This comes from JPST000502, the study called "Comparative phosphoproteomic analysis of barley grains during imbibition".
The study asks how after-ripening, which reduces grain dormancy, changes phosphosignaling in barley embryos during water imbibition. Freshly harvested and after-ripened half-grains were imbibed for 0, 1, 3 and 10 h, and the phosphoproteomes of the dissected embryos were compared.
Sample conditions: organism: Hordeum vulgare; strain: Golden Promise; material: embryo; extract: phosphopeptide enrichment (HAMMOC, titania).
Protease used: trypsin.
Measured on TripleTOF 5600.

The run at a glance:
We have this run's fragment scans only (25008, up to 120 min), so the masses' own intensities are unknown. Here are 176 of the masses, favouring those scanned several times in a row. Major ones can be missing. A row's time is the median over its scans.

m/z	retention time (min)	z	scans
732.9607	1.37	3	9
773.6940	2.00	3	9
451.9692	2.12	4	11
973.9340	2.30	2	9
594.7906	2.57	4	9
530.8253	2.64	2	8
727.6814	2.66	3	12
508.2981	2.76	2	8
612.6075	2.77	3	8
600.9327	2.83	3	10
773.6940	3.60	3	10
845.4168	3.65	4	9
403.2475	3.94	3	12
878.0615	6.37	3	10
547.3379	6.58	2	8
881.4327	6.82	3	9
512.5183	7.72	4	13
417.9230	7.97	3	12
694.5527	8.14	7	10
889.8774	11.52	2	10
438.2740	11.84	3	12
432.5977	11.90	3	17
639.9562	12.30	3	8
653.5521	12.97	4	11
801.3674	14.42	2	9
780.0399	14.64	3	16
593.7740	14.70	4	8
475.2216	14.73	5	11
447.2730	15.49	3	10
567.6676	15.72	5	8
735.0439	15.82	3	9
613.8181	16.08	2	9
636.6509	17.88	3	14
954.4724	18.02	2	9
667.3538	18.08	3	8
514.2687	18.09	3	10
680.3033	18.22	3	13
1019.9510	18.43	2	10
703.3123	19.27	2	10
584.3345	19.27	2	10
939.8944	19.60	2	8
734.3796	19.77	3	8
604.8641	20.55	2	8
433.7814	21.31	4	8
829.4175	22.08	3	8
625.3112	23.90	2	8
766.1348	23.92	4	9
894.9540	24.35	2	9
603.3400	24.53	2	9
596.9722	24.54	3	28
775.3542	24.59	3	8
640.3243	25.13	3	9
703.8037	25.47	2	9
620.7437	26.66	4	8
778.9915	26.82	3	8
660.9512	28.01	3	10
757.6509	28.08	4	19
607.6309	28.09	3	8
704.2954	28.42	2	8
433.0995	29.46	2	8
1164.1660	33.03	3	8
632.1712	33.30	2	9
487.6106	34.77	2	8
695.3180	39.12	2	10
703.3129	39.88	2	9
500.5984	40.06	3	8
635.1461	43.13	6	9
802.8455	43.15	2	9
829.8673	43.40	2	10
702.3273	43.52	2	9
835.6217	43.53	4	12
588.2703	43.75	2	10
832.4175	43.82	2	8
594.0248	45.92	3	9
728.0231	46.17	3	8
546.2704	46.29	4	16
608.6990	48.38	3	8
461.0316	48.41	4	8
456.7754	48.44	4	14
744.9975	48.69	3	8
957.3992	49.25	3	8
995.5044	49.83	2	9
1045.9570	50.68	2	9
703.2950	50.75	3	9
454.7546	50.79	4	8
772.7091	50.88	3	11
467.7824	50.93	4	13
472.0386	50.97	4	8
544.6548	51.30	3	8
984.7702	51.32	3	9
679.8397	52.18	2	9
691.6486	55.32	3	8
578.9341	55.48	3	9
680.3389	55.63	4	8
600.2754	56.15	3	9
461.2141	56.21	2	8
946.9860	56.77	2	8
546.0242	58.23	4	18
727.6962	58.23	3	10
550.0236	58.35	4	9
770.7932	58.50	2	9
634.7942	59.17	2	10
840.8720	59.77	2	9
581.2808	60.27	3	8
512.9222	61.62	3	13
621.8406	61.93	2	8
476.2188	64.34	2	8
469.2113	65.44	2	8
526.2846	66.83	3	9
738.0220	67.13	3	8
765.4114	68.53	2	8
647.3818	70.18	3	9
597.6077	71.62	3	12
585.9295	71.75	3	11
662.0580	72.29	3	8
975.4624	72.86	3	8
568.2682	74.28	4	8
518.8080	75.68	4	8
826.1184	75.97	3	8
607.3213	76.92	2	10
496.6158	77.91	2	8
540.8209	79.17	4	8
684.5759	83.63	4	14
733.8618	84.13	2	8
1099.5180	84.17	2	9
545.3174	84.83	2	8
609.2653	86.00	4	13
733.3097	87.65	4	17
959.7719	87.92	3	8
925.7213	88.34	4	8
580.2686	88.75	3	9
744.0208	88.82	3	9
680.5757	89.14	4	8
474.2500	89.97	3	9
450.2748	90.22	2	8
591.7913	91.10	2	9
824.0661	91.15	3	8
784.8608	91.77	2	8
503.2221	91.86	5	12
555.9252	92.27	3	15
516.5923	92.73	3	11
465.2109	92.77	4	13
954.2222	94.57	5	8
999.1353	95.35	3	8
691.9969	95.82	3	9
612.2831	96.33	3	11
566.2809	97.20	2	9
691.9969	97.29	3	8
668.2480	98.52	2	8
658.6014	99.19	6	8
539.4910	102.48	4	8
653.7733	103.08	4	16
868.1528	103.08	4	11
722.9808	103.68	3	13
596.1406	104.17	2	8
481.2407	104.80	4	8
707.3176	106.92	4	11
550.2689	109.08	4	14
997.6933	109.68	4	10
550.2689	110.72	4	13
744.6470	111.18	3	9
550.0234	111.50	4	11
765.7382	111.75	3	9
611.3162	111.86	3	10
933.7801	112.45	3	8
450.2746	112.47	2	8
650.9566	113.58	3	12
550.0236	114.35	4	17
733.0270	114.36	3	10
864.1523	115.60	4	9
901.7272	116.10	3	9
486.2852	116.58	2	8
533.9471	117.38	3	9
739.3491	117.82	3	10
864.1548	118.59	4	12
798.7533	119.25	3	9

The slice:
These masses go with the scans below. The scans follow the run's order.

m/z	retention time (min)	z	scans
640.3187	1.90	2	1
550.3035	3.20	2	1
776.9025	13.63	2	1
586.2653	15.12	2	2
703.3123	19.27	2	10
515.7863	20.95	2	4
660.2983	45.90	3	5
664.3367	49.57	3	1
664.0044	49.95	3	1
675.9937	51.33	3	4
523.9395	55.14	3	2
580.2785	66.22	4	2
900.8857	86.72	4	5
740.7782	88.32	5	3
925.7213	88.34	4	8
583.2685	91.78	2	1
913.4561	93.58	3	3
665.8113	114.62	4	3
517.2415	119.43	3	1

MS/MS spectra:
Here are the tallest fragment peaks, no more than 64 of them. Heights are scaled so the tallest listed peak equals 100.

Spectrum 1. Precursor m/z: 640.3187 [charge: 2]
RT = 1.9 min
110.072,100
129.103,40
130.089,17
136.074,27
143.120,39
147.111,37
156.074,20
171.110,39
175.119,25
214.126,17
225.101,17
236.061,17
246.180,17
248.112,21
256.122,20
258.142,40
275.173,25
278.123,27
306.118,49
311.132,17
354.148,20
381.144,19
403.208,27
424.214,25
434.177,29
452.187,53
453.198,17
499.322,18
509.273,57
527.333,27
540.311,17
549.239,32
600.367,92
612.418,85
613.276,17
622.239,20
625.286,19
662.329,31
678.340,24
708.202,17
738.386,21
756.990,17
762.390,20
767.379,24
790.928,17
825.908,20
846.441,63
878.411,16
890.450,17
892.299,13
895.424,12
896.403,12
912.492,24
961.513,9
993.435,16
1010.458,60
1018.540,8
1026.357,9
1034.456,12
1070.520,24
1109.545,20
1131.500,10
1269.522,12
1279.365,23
Annotation:
| m/z | ion |
|---|---|
| 147.111 | y1 |
| 246.180 | y2 |
| 600.367 | y6 |
| 767.379 | y7 |
| 896.403 | y8 |
| 1010.458 | y9 |
| 1109.545 | y10 |
| 171.110 | b2 |
| 1034.456 | b10 |
| 129.103 | y1-H2O |
| 878.411 | y8-H2O |
| 912.492 | y9-H3PO4 |
| 993.435 | y9-NH3 |
| 143.120 | a2 |
| 258.142 | int. TGV |
Peptide call: GIVNES(+79.97)PTGVVK (confidence 0.99)

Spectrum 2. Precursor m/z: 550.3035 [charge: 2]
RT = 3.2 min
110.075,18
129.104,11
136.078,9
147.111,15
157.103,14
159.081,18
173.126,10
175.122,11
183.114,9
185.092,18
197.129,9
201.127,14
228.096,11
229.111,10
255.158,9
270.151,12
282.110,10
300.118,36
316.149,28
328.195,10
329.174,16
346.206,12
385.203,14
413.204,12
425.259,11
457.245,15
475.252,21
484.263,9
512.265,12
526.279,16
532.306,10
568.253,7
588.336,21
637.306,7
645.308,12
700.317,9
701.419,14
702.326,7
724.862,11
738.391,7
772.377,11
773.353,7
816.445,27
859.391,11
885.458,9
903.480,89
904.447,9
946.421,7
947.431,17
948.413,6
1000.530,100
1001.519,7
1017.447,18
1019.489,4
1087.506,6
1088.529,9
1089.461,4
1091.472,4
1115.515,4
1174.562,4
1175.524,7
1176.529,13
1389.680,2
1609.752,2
Annotation:
| m/z | ion |
|---|---|
| 147.111 | y1 |
| 346.206 | y3 |
| 475.252 | y4 |
| 588.336 | y5 |
| 701.419 | y6 |
| 816.445 | y7 |
| 903.480 | y8 |
| 1000.530 | y9 |
| 197.129 | b2 |
| 512.265 | b5 |
| 129.104 | y1-H2O |
| 201.127 | y2-NH3 |
| 328.195 | y3-H2O |
| 457.245 | y4-H2O |
| 885.458 | y8-H2O |
| 282.110 | int. PSD-H2O |
| 300.118 | int. PSD |
| 316.149 | int. SDL |
| 413.204 | int. PSDL |
Peptide call: VPSDLLEQAK (confidence 0.99)

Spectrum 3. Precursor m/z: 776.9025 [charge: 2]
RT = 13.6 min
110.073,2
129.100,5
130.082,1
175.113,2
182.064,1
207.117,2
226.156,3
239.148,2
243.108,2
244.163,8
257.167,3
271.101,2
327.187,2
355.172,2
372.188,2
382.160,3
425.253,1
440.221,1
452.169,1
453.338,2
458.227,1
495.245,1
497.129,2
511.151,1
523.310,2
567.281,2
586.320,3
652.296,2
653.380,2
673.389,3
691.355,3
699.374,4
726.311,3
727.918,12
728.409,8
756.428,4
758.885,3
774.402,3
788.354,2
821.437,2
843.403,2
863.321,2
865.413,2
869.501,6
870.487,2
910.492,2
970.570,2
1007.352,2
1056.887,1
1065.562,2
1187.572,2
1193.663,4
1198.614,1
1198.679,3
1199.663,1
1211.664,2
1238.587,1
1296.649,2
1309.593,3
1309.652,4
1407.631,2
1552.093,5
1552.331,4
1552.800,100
Annotation:
| m/z | ion |
|---|---|
| 244.163 | y2 |
| 673.389 | y7 |
| 1296.649 | y12 |
| 372.188 | b3 |
| 586.320 | b5 |
| 1309.652 | b12 |
| 226.156 | y2-H2O |
| 756.428 | y8-H3PO4 |
| 869.501 | y9-H3PO4 |
| 1198.679 | y12-H3PO4 |
| 239.148 | b2-H2O |
| 910.492 | b9-H3PO4 |
| 1211.664 | b12-H3PO4 |
| 727.918 | parent-H3PO4++ |
| 1552.800 | parent |
| 458.227 | int. QDIT |
Peptide call: KQDITIT(+79.97)GASTLPK (confidence 0.90)

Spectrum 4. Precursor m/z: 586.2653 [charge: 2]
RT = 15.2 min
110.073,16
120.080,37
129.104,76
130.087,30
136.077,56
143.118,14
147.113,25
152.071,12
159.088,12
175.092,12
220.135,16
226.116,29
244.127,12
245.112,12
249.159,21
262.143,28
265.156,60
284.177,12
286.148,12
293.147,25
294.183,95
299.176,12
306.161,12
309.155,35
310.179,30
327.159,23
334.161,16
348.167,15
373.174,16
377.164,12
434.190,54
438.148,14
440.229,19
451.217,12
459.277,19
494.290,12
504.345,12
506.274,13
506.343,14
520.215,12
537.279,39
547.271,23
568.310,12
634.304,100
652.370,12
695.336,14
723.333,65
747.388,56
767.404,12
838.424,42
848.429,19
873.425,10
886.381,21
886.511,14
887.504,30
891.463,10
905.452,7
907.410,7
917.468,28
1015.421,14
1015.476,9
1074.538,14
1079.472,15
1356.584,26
Annotation:
| m/z | ion |
|---|---|
| 147.113 | y1 |
| 262.143 | y2 |
| 377.164 | y3 |
| 434.190 | y4 |
| 547.271 | y5 |
| 634.304 | y6 |
| 747.388 | y7 |
| 848.429 | y8 |
| 1015.421 | y9 |
| 130.087 | y1-NH3 |
| 244.127 | y2-H2O |
| 245.112 | y2-NH3 |
| 917.468 | y9-H3PO4 |
| 226.116 | b3-H3PO4 |
| 520.215 | b5-H2O |
| 129.104 | a2 |
| 537.279 | parent-H3PO4++ |
| 373.174 | int. SLGD |
Peptide call: GVS(+79.97)TISLGDDK (confidence 0.99)

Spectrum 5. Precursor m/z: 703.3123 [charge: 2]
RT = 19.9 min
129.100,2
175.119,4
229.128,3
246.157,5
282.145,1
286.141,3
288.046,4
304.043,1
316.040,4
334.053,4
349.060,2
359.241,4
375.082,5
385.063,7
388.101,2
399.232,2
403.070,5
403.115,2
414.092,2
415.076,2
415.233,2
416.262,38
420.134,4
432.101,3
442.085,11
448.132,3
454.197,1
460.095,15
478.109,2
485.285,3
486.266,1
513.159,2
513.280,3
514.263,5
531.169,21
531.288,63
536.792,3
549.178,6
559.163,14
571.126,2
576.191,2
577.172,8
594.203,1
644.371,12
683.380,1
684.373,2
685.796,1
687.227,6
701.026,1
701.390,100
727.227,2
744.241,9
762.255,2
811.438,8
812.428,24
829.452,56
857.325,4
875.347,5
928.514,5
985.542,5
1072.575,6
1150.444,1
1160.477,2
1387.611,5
Annotation:
| m/z | ion |
|---|---|
| 175.119 | y1 |
| 246.157 | y2 |
| 531.288 | y5 |
| 644.371 | y6 |
| 701.390 | y7 |
| 762.255 | b7 |
| 875.347 | b8 |
| 1160.477 | b11 |
| 229.128 | y2-NH3 |
| 513.280 | y5-H2O |
| 514.263 | y5-NH3 |
| 683.380 | y7-H2O |
| 684.373 | y7-NH3 |
| 399.232 | y8-NH3++ |
| 687.227 | b6-H2O |
| 744.241 | b7-H2O |
| 857.325 | b8-H2O |
| 286.141 | int. VAD |
Peptide call: VT(+79.97)SGS(+79.97)IGLVADAR (confidence 0.45) or VT(+79.97)S(+79.97)GSIGLVADAR (confidence 0.35) or VTS(+79.97)GS(+79.97)IGLVADAR (confidence 0.10)
The fragments leave the site open.

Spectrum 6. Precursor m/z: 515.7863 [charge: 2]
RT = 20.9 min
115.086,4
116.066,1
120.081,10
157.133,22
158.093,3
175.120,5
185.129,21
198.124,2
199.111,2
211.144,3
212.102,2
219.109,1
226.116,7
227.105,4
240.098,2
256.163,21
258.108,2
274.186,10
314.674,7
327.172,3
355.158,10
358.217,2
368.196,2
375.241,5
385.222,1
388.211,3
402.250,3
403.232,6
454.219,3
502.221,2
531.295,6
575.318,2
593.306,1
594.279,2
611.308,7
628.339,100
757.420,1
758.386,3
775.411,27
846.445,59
Annotation:
| m/z | ion |
|---|---|
| 175.120 | y1 |
| 274.186 | y2 |
| 531.295 | y4 |
| 314.674 | y5++ |
| 775.411 | y6 |
| 388.211 | y6++ |
| 846.445 | y7 |
| 185.129 | b2 |
| 256.163 | b3 |
| 403.232 | b4 |
| 628.339 | b6 |
| 158.093 | y1-NH3 |
| 758.386 | y6-NH3 |
| 385.222 | b4-H2O |
| 611.308 | b6-NH3 |
| 157.133 | a2 |
| 375.241 | a4 |
| 258.108 | int. QQ(+0.98) |
| 120.081 | immonium F |
Peptide call: ALAFPQQ(+0.98)VR (confidence 0.80) or ALAFPQ(+0.98)QVR (confidence 0.15)
The fragments leave the site open.

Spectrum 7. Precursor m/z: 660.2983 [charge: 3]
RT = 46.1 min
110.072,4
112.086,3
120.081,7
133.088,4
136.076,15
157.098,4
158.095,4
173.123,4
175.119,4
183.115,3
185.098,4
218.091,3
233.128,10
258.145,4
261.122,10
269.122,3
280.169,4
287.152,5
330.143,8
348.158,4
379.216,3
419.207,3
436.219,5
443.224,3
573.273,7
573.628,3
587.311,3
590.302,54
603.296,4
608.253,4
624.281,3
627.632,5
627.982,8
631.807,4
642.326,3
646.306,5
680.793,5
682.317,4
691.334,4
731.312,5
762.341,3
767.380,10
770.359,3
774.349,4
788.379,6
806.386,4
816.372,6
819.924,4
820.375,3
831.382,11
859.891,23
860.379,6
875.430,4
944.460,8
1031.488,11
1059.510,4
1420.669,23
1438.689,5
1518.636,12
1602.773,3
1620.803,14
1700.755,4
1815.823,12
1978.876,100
Annotation:
| m/z | ion |
|---|---|
| 175.119 | y1 |
| 379.216 | y3 |
| 590.302 | y6 |
| 680.793 | y13++ |
| 731.312 | y14++ |
| 1518.636 | y15 |
| 816.372 | y16++ |
| 859.891 | y17++ |
| 1815.823 | y18 |
| 261.122 | b2 |
| 348.158 | b3 |
| 158.095 | y1-NH3 |
| 419.207 | y4-NH3 |
| 573.273 | y6-NH3 |
| 788.379 | y8-H3PO4 |
| 944.460 | y9-H3PO4 |
| 603.296 | y12-H3PO4++ |
| 631.807 | y13-H3PO4++ |
| 682.317 | y14-H3PO4++ |
| 1420.669 | y15-H3PO4 |
| 767.380 | y16-H3PO4++ |
| 1620.803 | y17-H3PO4 |
| 1700.755 | y17-H2O |
| 330.143 | b3-H2O |
| 443.224 | b4-H2O |
| 646.306 | b13-H3PO4++ |
| 233.128 | a2 |
| 627.632 | parent-H3PO4+++ |
| 1978.876 | parent |
| 258.145 | int. SLG |
| 112.086 | immonium R-NH3 |
| 120.081 | immonium F |
| 136.076 | immonium Y |
Peptide call: YPSLGTGGGFRES(+79.97)PGGGFR (confidence 0.99)

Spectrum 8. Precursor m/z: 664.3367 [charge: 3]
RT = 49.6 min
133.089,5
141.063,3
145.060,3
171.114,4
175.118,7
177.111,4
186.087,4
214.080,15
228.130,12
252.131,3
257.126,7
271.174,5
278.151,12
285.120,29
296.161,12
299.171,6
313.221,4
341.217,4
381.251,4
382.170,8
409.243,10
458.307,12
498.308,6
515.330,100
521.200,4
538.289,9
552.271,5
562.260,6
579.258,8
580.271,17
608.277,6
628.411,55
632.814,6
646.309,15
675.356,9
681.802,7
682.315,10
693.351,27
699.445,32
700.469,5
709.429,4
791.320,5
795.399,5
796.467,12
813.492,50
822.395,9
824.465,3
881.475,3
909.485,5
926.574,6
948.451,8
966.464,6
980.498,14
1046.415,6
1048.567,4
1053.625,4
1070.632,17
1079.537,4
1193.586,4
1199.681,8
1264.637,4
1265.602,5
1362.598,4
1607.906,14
Annotation:
| m/z | ion |
|---|---|
| 175.118 | y1 |
| 458.307 | y4 |
| 515.330 | y5 |
| 628.411 | y6 |
| 699.445 | y7 |
| 813.492 | y8 |
| 926.574 | y9 |
| 1070.632 | y11 |
| 1607.906 | y16 |
| 145.060 | b2 |
| 1362.598 | b14 |
| 271.174 | y2-NH3 |
| 796.467 | y8-NH3 |
| 214.080 | b3-H3PO4 |
| 285.120 | b4-H3PO4 |
| 382.170 | b5-H3PO4 |
| 580.271 | b7-H3PO4 |
| 693.351 | b8-H3PO4 |
| 822.395 | b9-H3PO4 |
| 1046.415 | b11-H2O |
| 1079.537 | b12-H3PO4 |
| 1193.586 | b13-H3PO4 |
| 171.114 | int. IG |
| 186.087 | int. NA |
| 278.151 | int. PPT-H2O |
| 296.161 | int. PPT |
| 299.171 | int. LNA |
| 341.217 | int. IGGL |
| 409.243 | int. PPTI |
| 538.289 | int. PPTIE |
Peptide call: SGS(+79.97)APPTIEGSLNAIGGLLR as its M+1 isotope (confidence 0.75) or S(+79.97)GSAPPTIEGSLNAIGGLLR as its M+1 isotope (confidence 0.20)
The fragments leave the site open.

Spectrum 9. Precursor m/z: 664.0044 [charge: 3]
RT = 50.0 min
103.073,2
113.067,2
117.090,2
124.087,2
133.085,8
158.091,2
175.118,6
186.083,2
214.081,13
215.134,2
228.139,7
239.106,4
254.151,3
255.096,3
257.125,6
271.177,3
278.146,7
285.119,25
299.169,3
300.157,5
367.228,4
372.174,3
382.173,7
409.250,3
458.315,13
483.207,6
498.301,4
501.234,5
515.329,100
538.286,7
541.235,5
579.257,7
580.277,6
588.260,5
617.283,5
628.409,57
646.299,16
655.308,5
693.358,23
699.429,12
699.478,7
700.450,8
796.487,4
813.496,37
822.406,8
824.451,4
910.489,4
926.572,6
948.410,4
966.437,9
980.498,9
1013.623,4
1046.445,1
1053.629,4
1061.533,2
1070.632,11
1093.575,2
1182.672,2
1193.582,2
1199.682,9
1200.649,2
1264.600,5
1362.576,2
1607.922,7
Annotation:
| m/z | ion |
|---|---|
| 175.118 | y1 |
| 458.315 | y4 |
| 515.329 | y5 |
| 628.409 | y6 |
| 813.496 | y8 |
| 926.572 | y9 |
| 1013.623 | y10 |
| 1070.632 | y11 |
| 1199.682 | y12 |
| 1607.922 | y16 |
| 1362.576 | b14 |
| 158.091 | y1-NH3 |
| 271.177 | y2-NH3 |
| 498.301 | y5-NH3 |
| 214.081 | b3-H3PO4 |
| 285.119 | b4-H3PO4 |
| 382.173 | b5-H3PO4 |
| 580.277 | b7-H3PO4 |
| 693.358 | b8-H3PO4 |
| 822.406 | b9-H3PO4 |
| 966.437 | b11-H3PO4 |
| 1193.582 | b13-H3PO4 |
| 1264.600 | b14-H3PO4 |
| 299.169 | int. LNA |
| 300.157 | int. IEG |
| 538.286 | int. PPTIE |
Peptide call: SGS(+79.97)APPTIEGSLNAIGGLLR (confidence 0.50) or S(+79.97)GSAPPTIEGSLNAIGGLLR (confidence 0.45)
The fragments leave the site open.

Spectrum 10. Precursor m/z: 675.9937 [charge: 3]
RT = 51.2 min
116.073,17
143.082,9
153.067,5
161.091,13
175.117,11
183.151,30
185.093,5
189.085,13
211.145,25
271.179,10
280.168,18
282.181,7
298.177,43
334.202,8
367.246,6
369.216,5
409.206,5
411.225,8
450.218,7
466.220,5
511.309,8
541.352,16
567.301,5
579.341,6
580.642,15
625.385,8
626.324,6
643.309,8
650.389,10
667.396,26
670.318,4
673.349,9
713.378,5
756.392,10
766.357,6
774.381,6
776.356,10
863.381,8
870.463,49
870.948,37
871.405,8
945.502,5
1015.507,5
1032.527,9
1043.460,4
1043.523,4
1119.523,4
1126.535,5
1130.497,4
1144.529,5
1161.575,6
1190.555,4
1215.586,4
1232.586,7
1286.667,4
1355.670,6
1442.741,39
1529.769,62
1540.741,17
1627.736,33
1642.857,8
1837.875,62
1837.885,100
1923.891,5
Annotation:
| m/z | ion |
|---|---|
| 175.117 | y1 |
| 541.352 | y4 |
| 271.179 | y4++ |
| 1043.460 | y8 |
| 1130.497 | y9 |
| 1627.736 | y14 |
| 1837.885 | y16 |
| 189.085 | b2 |
| 667.396 | y6-H3PO4 |
| 334.202 | y6-H3PO4++ |
| 863.381 | y7-NH3 |
| 945.502 | y8-H3PO4 |
| 1032.527 | y9-H3PO4 |
| 1161.575 | y10-H3PO4 |
| 1232.586 | y11-H3PO4 |
| 673.349 | y12-H3PO4++ |
| 1442.741 | y13-H3PO4 |
| 1529.769 | y14-H3PO4 |
| 1642.857 | y15-H3PO4 |
| 870.463 | y16-H3PO4++ |
| 161.091 | a2 |
| 670.318 | parent-NH3+++ |
| 185.093 | int. SP |
| 282.181 | int. PLA |
Peptide call: STPLSPLAESYDGS(+79.97)PLRR (confidence 0.99)

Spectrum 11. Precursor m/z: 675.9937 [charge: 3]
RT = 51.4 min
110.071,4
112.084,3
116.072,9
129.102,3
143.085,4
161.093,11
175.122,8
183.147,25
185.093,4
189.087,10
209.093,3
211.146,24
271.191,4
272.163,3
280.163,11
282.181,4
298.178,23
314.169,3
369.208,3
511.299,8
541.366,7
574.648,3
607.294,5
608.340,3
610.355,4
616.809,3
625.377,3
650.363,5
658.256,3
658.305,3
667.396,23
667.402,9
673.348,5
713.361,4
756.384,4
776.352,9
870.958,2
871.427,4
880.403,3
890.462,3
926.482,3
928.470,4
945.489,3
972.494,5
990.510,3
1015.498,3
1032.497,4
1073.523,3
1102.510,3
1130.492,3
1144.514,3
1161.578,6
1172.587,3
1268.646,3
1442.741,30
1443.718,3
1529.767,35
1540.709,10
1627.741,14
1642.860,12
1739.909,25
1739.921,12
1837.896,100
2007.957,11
Same precursor as scan 10 and at about the same time. Shared peaks include scan 10's b2, y1, y9, y14 and y16.
Annotation:
| m/z | ion |
|---|---|
| 175.122 | y1 |
| 541.366 | y4 |
| 880.403 | y7 |
| 1130.492 | y9 |
| 1540.709 | y13 |
| 1627.741 | y14 |
| 1837.896 | y16 |
| 189.087 | b2 |
| 667.402 | y6-H3PO4 |
| 945.489 | y8-H3PO4 |
| 1161.578 | y10-H3PO4 |
| 616.809 | y11-H3PO4++ |
| 673.348 | y12-H3PO4++ |
| 1442.741 | y13-H3PO4 |
| 1529.767 | y14-H3PO4 |
| 1642.860 | y15-H3PO4 |
| 1739.909 | y16-H3PO4 |
| 161.093 | a2 |
| 185.093 | int. SP |
| 211.146 | int. PL |
| 280.163 | int. PLS-H2O |
| 282.181 | int. PLA |
| 298.178 | int. PLS |
| 314.169 | int. LAE |
Peptide call: STPLSPLAESYDGS(+79.97)PLRR (confidence 0.99)

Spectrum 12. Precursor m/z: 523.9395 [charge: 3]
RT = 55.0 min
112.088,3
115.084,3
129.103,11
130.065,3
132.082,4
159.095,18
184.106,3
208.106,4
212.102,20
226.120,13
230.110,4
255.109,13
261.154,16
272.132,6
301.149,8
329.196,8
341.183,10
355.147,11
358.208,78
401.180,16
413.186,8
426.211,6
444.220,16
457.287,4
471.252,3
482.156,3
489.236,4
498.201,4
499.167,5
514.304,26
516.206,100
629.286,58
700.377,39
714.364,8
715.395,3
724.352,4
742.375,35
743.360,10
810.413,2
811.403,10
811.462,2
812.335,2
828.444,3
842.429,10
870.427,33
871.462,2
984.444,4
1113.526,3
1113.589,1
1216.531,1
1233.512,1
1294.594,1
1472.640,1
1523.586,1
Annotation:
| m/z | ion |
|---|---|
| 261.154 | y2 |
| 358.208 | y3 |
| 514.304 | y5 |
| 700.377 | y6 |
| 828.444 | y7 |
| 272.132 | b2 |
| 401.180 | b3 |
| 516.206 | b4 |
| 629.286 | b5 |
| 742.375 | b6 |
| 870.427 | b7 |
| 1113.526 | b9 |
| 129.103 | y1-H2O |
| 341.183 | y3-NH3 |
| 811.403 | y7-NH3 |
| 255.109 | b2-NH3 |
| 498.201 | b4-H2O |
| 724.352 | b6-H2O |
| 184.106 | int. PN-CO |
| 212.102 | int. PN |
| 112.088 | immonium R-NH3 |
Peptide call: DREDILQWGVPNK (confidence 0.99)

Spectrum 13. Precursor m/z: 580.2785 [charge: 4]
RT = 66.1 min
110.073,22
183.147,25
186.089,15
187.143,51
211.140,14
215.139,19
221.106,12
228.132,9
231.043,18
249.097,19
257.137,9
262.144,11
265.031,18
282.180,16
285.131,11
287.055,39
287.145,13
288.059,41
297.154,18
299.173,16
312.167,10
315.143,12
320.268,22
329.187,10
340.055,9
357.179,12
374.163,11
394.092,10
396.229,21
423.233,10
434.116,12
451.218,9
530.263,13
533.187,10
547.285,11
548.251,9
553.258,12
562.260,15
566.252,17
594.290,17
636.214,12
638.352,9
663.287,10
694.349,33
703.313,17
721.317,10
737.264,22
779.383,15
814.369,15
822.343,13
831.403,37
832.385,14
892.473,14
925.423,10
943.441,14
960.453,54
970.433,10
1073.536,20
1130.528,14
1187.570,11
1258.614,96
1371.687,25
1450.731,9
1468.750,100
Annotation:
| m/z | ion |
|---|---|
| 262.144 | y2 |
| 547.285 | y4 |
| 694.349 | y5 |
| 831.403 | y6 |
| 960.453 | y7 |
| 1073.536 | y8 |
| 1187.570 | y9 |
| 594.290 | y9++ |
| 1258.614 | y10 |
| 1371.687 | y11 |
| 1468.750 | y12 |
| 215.139 | b2 |
| 329.187 | b3 |
| 737.264 | b4 |
| 530.263 | y4-NH3 |
| 814.369 | y6-NH3 |
| 943.441 | y7-NH3 |
| 1450.731 | y12-H2O |
| 187.143 | a2 |
| 186.089 | int. AN |
| 228.132 | int. LN |
| 282.180 | int. PIA |
| 299.173 | int. IAN |
| 357.179 | int. NIE |
| 636.214 | int. LNC(+305.07) |
| 638.352 | int. PIANIE |
| 110.073 | immonium H |
Peptide call: TLNC(+305.07)LPIANIEHFREDK (confidence 0.90)

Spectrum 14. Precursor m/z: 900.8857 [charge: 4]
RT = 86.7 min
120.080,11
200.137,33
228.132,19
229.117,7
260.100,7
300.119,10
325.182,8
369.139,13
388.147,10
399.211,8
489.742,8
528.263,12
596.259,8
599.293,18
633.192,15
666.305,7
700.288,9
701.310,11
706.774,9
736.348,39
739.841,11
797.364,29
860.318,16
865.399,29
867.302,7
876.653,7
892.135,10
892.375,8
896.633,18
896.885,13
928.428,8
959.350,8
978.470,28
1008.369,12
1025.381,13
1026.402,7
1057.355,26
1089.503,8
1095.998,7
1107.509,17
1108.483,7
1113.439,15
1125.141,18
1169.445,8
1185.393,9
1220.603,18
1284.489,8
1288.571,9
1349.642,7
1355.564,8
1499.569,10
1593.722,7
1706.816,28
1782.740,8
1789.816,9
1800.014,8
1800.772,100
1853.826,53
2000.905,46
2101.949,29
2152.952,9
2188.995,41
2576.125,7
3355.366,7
Annotation:
| m/z | ion |
|---|---|
| 399.211 | y3 |
| 528.263 | y4 |
| 599.293 | y5 |
| 736.348 | y6 |
| 865.399 | y7 |
| 978.470 | y8 |
| 489.742 | y8++ |
| 1107.509 | y9 |
| 1220.603 | y10 |
| 1349.642 | y11 |
| 739.841 | y12++ |
| 1593.722 | y13 |
| 797.364 | y13++ |
| 1706.816 | y14 |
| 1853.826 | y15 |
| 2000.905 | y16 |
| 2101.949 | y17 |
| 701.310 | y17+++ |
| 2188.995 | y18 |
| 2576.125 | y22 |
| 1288.571 | y22++ |
| 1125.141 | y29+++ |
| 228.132 | b2 |
| 325.182 | b3 |
| 1025.381 | b9 |
| 1169.445 | b11 |
| 1284.489 | b12 |
| 1499.569 | b14 |
| 1089.503 | y9-H2O |
| 3355.366 | y29-H2O |
| 596.259 | b6-H3PO4 |
| 860.318 | b8-H2O |
| 1008.369 | b9-NH3 |
| 200.137 | a2 |
| 896.633 | parent-NH3++++ |
| 1800.772 | parent++ |
| 229.117 | int. LD |
| 300.119 | int. PSD |
| 388.147 | int. SGDQ |
| 120.080 | immonium F |
| 896.885 | parent-NH3++++ isotope |
Peptide call: NLPSDS(+79.97)PSFSGDQSTFM(+15.99)LDEELELEHAEHSR (confidence 0.75) or NLPS(+79.97)DSPSFSGDQSTFM(+15.99)LDEELELEHAEHSR (confidence 0.15) or NLPSDSPS(+79.97)FSGDQSTFM(+15.99)LDEELELEHAEHSR (confidence 0.05)
The fragments leave the site open.

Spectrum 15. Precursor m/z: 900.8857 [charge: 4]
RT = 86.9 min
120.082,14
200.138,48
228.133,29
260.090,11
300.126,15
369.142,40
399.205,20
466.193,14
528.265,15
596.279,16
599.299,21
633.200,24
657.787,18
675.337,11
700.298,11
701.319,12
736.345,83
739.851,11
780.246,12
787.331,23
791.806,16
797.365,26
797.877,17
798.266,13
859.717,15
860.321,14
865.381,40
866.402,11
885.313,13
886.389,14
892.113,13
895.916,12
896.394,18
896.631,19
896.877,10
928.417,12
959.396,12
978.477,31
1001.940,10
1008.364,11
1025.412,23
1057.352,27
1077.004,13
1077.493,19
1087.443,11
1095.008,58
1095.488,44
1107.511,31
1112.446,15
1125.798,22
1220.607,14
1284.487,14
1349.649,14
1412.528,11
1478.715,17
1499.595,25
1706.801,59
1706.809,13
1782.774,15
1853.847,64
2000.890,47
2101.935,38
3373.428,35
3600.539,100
Annotation:
| m/z | ion |
|---|---|
| 399.205 | y3 |
| 599.299 | y5 |
| 736.345 | y6 |
| 865.381 | y7 |
| 978.477 | y8 |
| 1107.511 | y9 |
| 1220.607 | y10 |
| 1349.649 | y11 |
| 675.337 | y11++ |
| 1478.715 | y12 |
| 739.851 | y12++ |
| 797.365 | y13++ |
| 1706.801 | y14 |
| 1853.847 | y15 |
| 2000.890 | y16 |
| 2101.935 | y17 |
| 701.319 | y17+++ |
| 1095.008 | y18++ |
| 3373.428 | y29 |
| 228.133 | b2 |
| 1025.412 | b9 |
| 1112.446 | b10 |
| 1284.487 | b12 |
| 1412.528 | b13 |
| 1499.595 | b14 |
| 596.279 | b6-H3PO4 |
| 860.321 | b8-H2O |
| 1008.364 | b9-NH3 |
| 200.138 | a2 |
| 896.394 | parent-H2O++++ |
| 896.631 | parent-NH3++++ |
| 3600.539 | parent |
| 260.090 | int. SGD |
| 120.082 | immonium F |
| 896.877 | parent-NH3++++ isotope |
Peptide call: NLPSDS(+79.97)PSFSGDQSTFM(+15.99)LDEELELEHAEHSR (confidence 0.70) or NLPS(+79.97)DSPSFSGDQSTFM(+15.99)LDEELELEHAEHSR (confidence 0.15) or NLPSDSPSFS(+79.97)GDQSTFM(+15.99)LDEELELEHAEHSR (confidence 0.05)
The fragments leave the site open.

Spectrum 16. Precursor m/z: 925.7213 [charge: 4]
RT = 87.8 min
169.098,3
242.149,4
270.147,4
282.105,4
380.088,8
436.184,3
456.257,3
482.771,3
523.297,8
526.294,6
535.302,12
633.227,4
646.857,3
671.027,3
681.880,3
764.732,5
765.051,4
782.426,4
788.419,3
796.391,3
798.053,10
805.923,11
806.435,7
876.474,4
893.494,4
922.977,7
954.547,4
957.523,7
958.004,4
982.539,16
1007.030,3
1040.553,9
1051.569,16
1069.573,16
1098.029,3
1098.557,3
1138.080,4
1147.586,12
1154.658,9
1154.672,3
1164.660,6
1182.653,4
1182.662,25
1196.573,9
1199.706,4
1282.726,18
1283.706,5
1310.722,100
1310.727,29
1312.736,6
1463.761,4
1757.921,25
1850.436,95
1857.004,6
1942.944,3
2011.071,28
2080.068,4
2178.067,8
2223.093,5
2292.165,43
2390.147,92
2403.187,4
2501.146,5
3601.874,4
Annotation:
| m/z | ion |
|---|---|
| 893.494 | y8 |
| 482.771 | y9++ |
| 681.880 | y14++ |
| 1463.761 | y15 |
| 805.923 | y16++ |
| 1757.921 | y17 |
| 1857.004 | y18 |
| 957.523 | y19++ |
| 2011.071 | y20 |
| 671.027 | y20+++ |
| 2178.067 | y21 |
| 2390.147 | y23 |
| 169.098 | b2 |
| 270.147 | b3 |
| 523.297 | b5 |
| 456.257 | b9++ |
| 982.539 | b10 |
| 1069.573 | b11 |
| 535.302 | b11++ |
| 1182.662 | b12 |
| 1310.722 | b13 |
| 1942.944 | b19 |
| 876.474 | y8-NH3 |
| 2080.068 | y21-H3PO4 |
| 1040.553 | y21-H3PO4++ |
| 2292.165 | y23-H3PO4 |
| 2501.146 | y24-NH3 |
| 1051.569 | b11-H2O |
| 526.294 | b11-H2O++ |
| 1164.660 | b12-H2O |
| 646.857 | b13-H2O++ |
| 922.977 | b19-H3PO4++ |
| 242.149 | a3 |
| 954.547 | a10 |
| 1154.672 | a12 |
| 1282.726 | a13 |
| 1850.436 | parent++ |
| 380.088 | int. PDS(+79.97) |
| 633.227 | int. PDS(+79.97)PGV |
Peptide call: APTPRPPPPASLQPDS(+79.97)PGVFFTNAAAAAPLGSAHRR (confidence 0.99)

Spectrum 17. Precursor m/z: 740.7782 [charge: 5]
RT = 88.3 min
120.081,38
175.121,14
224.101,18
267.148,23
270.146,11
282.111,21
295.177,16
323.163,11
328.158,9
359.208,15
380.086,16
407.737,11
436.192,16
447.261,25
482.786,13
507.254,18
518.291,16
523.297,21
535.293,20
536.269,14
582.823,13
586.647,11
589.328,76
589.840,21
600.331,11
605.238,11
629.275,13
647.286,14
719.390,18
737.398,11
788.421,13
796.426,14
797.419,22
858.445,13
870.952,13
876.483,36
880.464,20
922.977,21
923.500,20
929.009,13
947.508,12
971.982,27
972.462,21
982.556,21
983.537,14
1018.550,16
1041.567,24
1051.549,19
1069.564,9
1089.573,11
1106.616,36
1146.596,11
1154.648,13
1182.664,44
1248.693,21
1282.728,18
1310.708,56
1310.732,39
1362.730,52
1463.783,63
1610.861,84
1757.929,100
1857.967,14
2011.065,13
The same neutral mass as scan 16, at another charge. Shared peaks include scan 16's b10, b11, b11++, b12, b13, y15, y17 and y20.
Annotation:
| m/z | ion |
|---|---|
| 175.121 | y1 |
| 447.261 | y8++ |
| 518.291 | y10++ |
| 1106.616 | y11 |
| 589.328 | y12++ |
| 1248.693 | y13 |
| 1362.730 | y14 |
| 1463.783 | y15 |
| 1610.861 | y16 |
| 1757.929 | y17 |
| 586.647 | y17+++ |
| 929.009 | y18++ |
| 2011.065 | y20 |
| 270.146 | b3 |
| 523.297 | b5 |
| 359.208 | b7++ |
| 407.737 | b8++ |
| 982.556 | b10 |
| 1069.564 | b11 |
| 535.293 | b11++ |
| 1182.664 | b12 |
| 1310.732 | b13 |
| 971.982 | b19++ |
| 876.483 | y8-NH3 |
| 947.508 | y9-NH3 |
| 1018.550 | y10-NH3 |
| 1089.573 | y11-NH3 |
| 870.952 | y17-NH3++ |
| 1146.596 | y23-H3PO4++ |
| 797.419 | b8-NH3 |
| 1051.549 | b11-H2O |
| 582.823 | b12-H2O++ |
| 796.426 | b16-H3PO4++ |
| 922.977 | b19-H3PO4++ |
| 1282.728 | a13 |
| 380.086 | int. PDS(+79.97) |
| 120.081 | immonium F |
Peptide call: APTPRPPPPASLQPDS(+79.97)PGVFFTNAAAAAPLGSAHRR (confidence 0.99)

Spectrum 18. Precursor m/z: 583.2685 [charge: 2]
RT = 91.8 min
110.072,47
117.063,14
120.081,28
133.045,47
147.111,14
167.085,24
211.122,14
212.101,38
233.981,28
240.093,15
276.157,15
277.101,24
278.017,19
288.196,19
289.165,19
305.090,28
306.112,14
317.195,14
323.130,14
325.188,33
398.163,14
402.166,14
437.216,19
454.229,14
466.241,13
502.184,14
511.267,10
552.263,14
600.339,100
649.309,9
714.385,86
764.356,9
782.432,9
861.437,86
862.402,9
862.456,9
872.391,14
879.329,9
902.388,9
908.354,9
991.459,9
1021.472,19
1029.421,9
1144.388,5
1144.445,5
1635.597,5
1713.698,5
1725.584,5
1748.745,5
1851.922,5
Annotation:
| m/z | ion |
|---|---|
| 147.111 | y1 |
| 276.157 | y2 |
| 600.339 | y5 |
| 714.385 | y6 |
| 861.437 | y7 |
| 1021.472 | y8 |
| 305.090 | b3 |
| 277.101 | a3 |
| 325.188 | int. PNL |
| 454.229 | int. PNLE |
| 120.081 | immonium F |
Peptide call: SGC(+57.02)FNPNLEK (confidence 0.99)

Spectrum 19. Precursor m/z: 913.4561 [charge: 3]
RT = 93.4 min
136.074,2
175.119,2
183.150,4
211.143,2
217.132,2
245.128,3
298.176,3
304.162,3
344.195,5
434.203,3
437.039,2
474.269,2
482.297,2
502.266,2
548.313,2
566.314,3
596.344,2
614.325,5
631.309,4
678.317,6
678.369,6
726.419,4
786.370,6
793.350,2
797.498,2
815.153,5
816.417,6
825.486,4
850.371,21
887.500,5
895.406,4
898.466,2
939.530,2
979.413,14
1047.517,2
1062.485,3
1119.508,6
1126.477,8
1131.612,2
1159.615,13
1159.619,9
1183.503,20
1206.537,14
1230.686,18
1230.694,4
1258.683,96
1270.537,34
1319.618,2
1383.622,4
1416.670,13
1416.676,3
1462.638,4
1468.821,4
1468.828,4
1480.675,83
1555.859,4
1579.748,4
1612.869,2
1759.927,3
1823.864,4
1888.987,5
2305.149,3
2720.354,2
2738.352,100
Annotation:
| m/z | ion |
|---|---|
| 175.119 | y1 |
| 304.162 | y2 |
| 678.317 | y5 |
| 793.350 | y6 |
| 850.371 | y7 |
| 979.413 | y8 |
| 1126.477 | y9 |
| 1183.503 | y10 |
| 1270.537 | y11 |
| 1383.622 | y12 |
| 1480.675 | y13 |
| 1579.748 | y14 |
| 1823.864 | y16 |
| 2305.149 | y20 |
| 434.203 | b4 |
| 816.417 | b7 |
| 1159.615 | b10 |
| 1258.683 | b11 |
| 678.369 | b12++ |
| 1468.821 | b13 |
| 1555.859 | b14 |
| 1612.869 | b15 |
| 1759.927 | b16 |
| 1888.987 | b17 |
| 614.325 | y5-CH4SO |
| 786.370 | y7-CH4SO |
| 1062.485 | y9-CH4SO |
| 1119.508 | y10-CH4SO |
| 1206.537 | y11-CH4SO |
| 1319.618 | y12-CH4SO |
| 1416.676 | y13-CH4SO |
| 898.466 | b8-NH3 |
| 1131.612 | a10 |
| 1230.686 | a11 |
| 2738.352 | parent |
| 183.150 | int. PI-CO |
| 211.143 | int. PI |
| 217.132 | int. PF-CO |
| 245.128 | int. PF |
| 298.176 | int. PIS |
| 344.195 | int. VPF |
| 482.297 | int. PDK(+42.05)V |
| 502.266 | int. PISGF |
| 631.309 | int. PISGFE |
| 726.419 | int. PDK(+42.05)VPF |
| 136.074 | immonium Y |
Peptide call: VGYNPDK(+42.05)VPFVPISGFEGDNM(+15.99)IER (confidence 0.85)

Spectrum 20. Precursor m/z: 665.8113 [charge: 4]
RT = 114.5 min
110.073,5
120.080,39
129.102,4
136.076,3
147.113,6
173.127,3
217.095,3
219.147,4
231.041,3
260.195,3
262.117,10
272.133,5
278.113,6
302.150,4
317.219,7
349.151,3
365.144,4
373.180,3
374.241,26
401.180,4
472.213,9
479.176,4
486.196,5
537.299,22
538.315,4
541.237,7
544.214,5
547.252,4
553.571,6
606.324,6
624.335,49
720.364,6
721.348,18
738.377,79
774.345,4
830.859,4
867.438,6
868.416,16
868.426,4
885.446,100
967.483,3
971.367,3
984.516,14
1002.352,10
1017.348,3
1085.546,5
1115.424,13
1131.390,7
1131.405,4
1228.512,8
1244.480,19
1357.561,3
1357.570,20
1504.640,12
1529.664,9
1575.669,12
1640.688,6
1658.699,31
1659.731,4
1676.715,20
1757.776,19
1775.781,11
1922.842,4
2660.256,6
Annotation:
| m/z | ion |
|---|---|
| 147.113 | y1 |
| 260.195 | y2 |
| 317.219 | y3 |
| 374.241 | y4 |
| 537.299 | y5 |
| 624.335 | y6 |
| 738.377 | y7 |
| 885.446 | y8 |
| 984.516 | y9 |
| 1085.546 | y10 |
| 272.133 | b2 |
| 401.180 | b3 |
| 472.213 | b4 |
| 1017.348 | b6 |
| 1131.390 | b7 |
| 1244.480 | b8 |
| 1357.561 | b9 |
| 1504.640 | b10 |
| 1575.669 | b11 |
| 1676.715 | b12 |
| 1775.781 | b13 |
| 1922.842 | b14 |
| 129.102 | y1-H2O |
| 606.324 | y6-H2O |
| 720.364 | y7-H2O |
| 721.348 | y7-NH3 |
| 867.438 | y8-H2O |
| 868.416 | y8-NH3 |
| 967.483 | y9-NH3 |
| 1658.699 | b12-H2O |
| 1757.776 | b13-H2O |
| 373.180 | a3 |
| 262.117 | int. FN |
| 278.113 | int. YGG |
| 349.151 | int. FNS |
| 365.144 | int. NSY |
| 110.073 | immonium H |
| 120.080 | immonium F |
| 136.076 | immonium Y |
Peptide call: RDEAC(+305.07)HNLLFATVFNSYGGLK (confidence 0.85)

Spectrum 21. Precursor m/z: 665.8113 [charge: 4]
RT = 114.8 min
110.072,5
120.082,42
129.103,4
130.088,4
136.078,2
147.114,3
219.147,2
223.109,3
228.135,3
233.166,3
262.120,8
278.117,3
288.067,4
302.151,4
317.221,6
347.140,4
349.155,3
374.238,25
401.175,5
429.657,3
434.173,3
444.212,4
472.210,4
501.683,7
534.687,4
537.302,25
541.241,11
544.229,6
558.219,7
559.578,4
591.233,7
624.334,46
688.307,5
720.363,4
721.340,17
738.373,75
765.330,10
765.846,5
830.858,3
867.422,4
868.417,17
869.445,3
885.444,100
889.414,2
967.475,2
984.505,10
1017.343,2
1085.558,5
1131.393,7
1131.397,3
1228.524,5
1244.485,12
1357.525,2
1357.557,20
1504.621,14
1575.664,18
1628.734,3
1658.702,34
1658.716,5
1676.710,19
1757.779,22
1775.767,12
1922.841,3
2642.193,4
Same precursor as scan 20 and at about the same time. The peaks in common include scan 20's y3, y4, y5, y6, y7, y8, y9 and y10.
Annotation:
| m/z | ion |
|---|---|
| 147.114 | y1 |
| 317.221 | y3 |
| 374.238 | y4 |
| 537.302 | y5 |
| 624.334 | y6 |
| 738.373 | y7 |
| 885.444 | y8 |
| 984.505 | y9 |
| 1085.558 | y10 |
| 401.175 | b3 |
| 472.210 | b4 |
| 1017.343 | b6 |
| 1131.393 | b7 |
| 1244.485 | b8 |
| 1357.557 | b9 |
| 1504.621 | b10 |
| 1575.664 | b11 |
| 1676.710 | b12 |
| 559.578 | b12+++ |
| 1775.767 | b13 |
| 1922.841 | b14 |
| 129.103 | y1-H2O |
| 130.088 | y1-NH3 |
| 720.363 | y7-H2O |
| 721.340 | y7-NH3 |
| 867.422 | y8-H2O |
| 868.417 | y8-NH3 |
| 967.475 | y9-NH3 |
| 1658.702 | b12-H2O |
| 1757.779 | b13-H2O |
| 228.135 | int. NL |
| 262.120 | int. FN |
| 110.072 | immonium H |
| 120.082 | immonium F |
| 136.078 | immonium Y |
Peptide call: RDEAC(+305.07)HNLLFATVFNSYGGLK (confidence 0.85)

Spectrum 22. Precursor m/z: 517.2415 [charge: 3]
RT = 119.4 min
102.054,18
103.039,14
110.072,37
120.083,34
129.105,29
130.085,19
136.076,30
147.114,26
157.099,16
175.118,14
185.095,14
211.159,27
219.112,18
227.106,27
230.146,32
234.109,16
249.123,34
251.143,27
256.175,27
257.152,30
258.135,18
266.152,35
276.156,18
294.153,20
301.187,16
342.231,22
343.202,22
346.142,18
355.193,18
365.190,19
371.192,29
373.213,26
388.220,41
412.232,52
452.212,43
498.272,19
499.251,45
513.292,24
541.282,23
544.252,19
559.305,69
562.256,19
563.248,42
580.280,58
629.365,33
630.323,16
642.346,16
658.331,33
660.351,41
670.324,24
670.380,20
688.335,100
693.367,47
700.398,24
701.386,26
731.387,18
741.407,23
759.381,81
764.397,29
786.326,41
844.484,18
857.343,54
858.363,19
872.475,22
Annotation:
| m/z | ion |
|---|---|
| 147.114 | y1 |
| 294.153 | y2 |
| 365.190 | y3 |
| 452.212 | y4 |
| 580.280 | y5 |
| 693.367 | y6 |
| 764.397 | y7 |
| 256.175 | b2 |
| 786.326 | b6 |
| 857.343 | b7 |
| 129.105 | y1-H2O |
| 130.085 | y1-NH3 |
| 301.187 | y3-CH4SO |
| 388.220 | y4-CH4SO |
| 562.256 | y5-H2O |
| 563.248 | y5-NH3 |
| 629.365 | y6-CH4SO |
| 412.232 | b4-H3PO4 |
| 559.305 | b5-H3PO4 |
| 688.335 | b6-H3PO4 |
| 759.381 | b7-H3PO4 |
| 872.475 | b8-H3PO4 |
| 102.054 | immonium E |
| 120.083 | immonium F |
Peptide call: RVSS(+79.97)FEALQSAM(+15.99)K (confidence 0.55) or RVS(+79.97)SFEALQSAM(+15.99)K (confidence 0.45)
The fragments leave the site open.

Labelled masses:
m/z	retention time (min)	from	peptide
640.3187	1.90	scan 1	GIVNES(+79.97)PTGVVK
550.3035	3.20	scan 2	VPSDLLEQAK
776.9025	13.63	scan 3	KQDITIT(+79.97)GASTLPK
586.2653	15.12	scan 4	GVS(+79.97)TISLGDDK
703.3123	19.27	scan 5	VT(+79.97)SGS(+79.97)IGLVADAR (site uncertain)
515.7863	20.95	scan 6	ALAFPQQ(+0.98)VR (site uncertain)
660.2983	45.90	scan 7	YPSLGTGGGFRES(+79.97)PGGGFR
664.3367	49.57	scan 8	SGS(+79.97)APPTIEGSLNAIGGLLR as its M+1 isotope (site uncertain)
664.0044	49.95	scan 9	SGS(+79.97)APPTIEGSLNAIGGLLR (site uncertain)
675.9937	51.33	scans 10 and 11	STPLSPLAESYDGS(+79.97)PLRR
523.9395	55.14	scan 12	DREDILQWGVPNK
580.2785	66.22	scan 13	TLNC(+305.07)LPIANIEHFREDK
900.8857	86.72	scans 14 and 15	NLPSDS(+79.97)PSFSGDQSTFM(+15.99)LDEELELEHAEHSR (site uncertain)
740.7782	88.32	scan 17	APTPRPPPPASLQPDS(+79.97)PGVFFTNAAAAAPLGSAHRR
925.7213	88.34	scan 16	APTPRPPPPASLQPDS(+79.97)PGVFFTNAAAAAPLGSAHRR
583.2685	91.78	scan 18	SGC(+57.02)FNPNLEK
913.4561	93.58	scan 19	VGYNPDK(+42.05)VPFVPISGFEGDNM(+15.99)IER
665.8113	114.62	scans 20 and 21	RDEAC(+305.07)HNLLFATVFNSYGGLK
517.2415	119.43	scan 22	RVSS(+79.97)FEALQSAM(+15.99)K (site uncertain)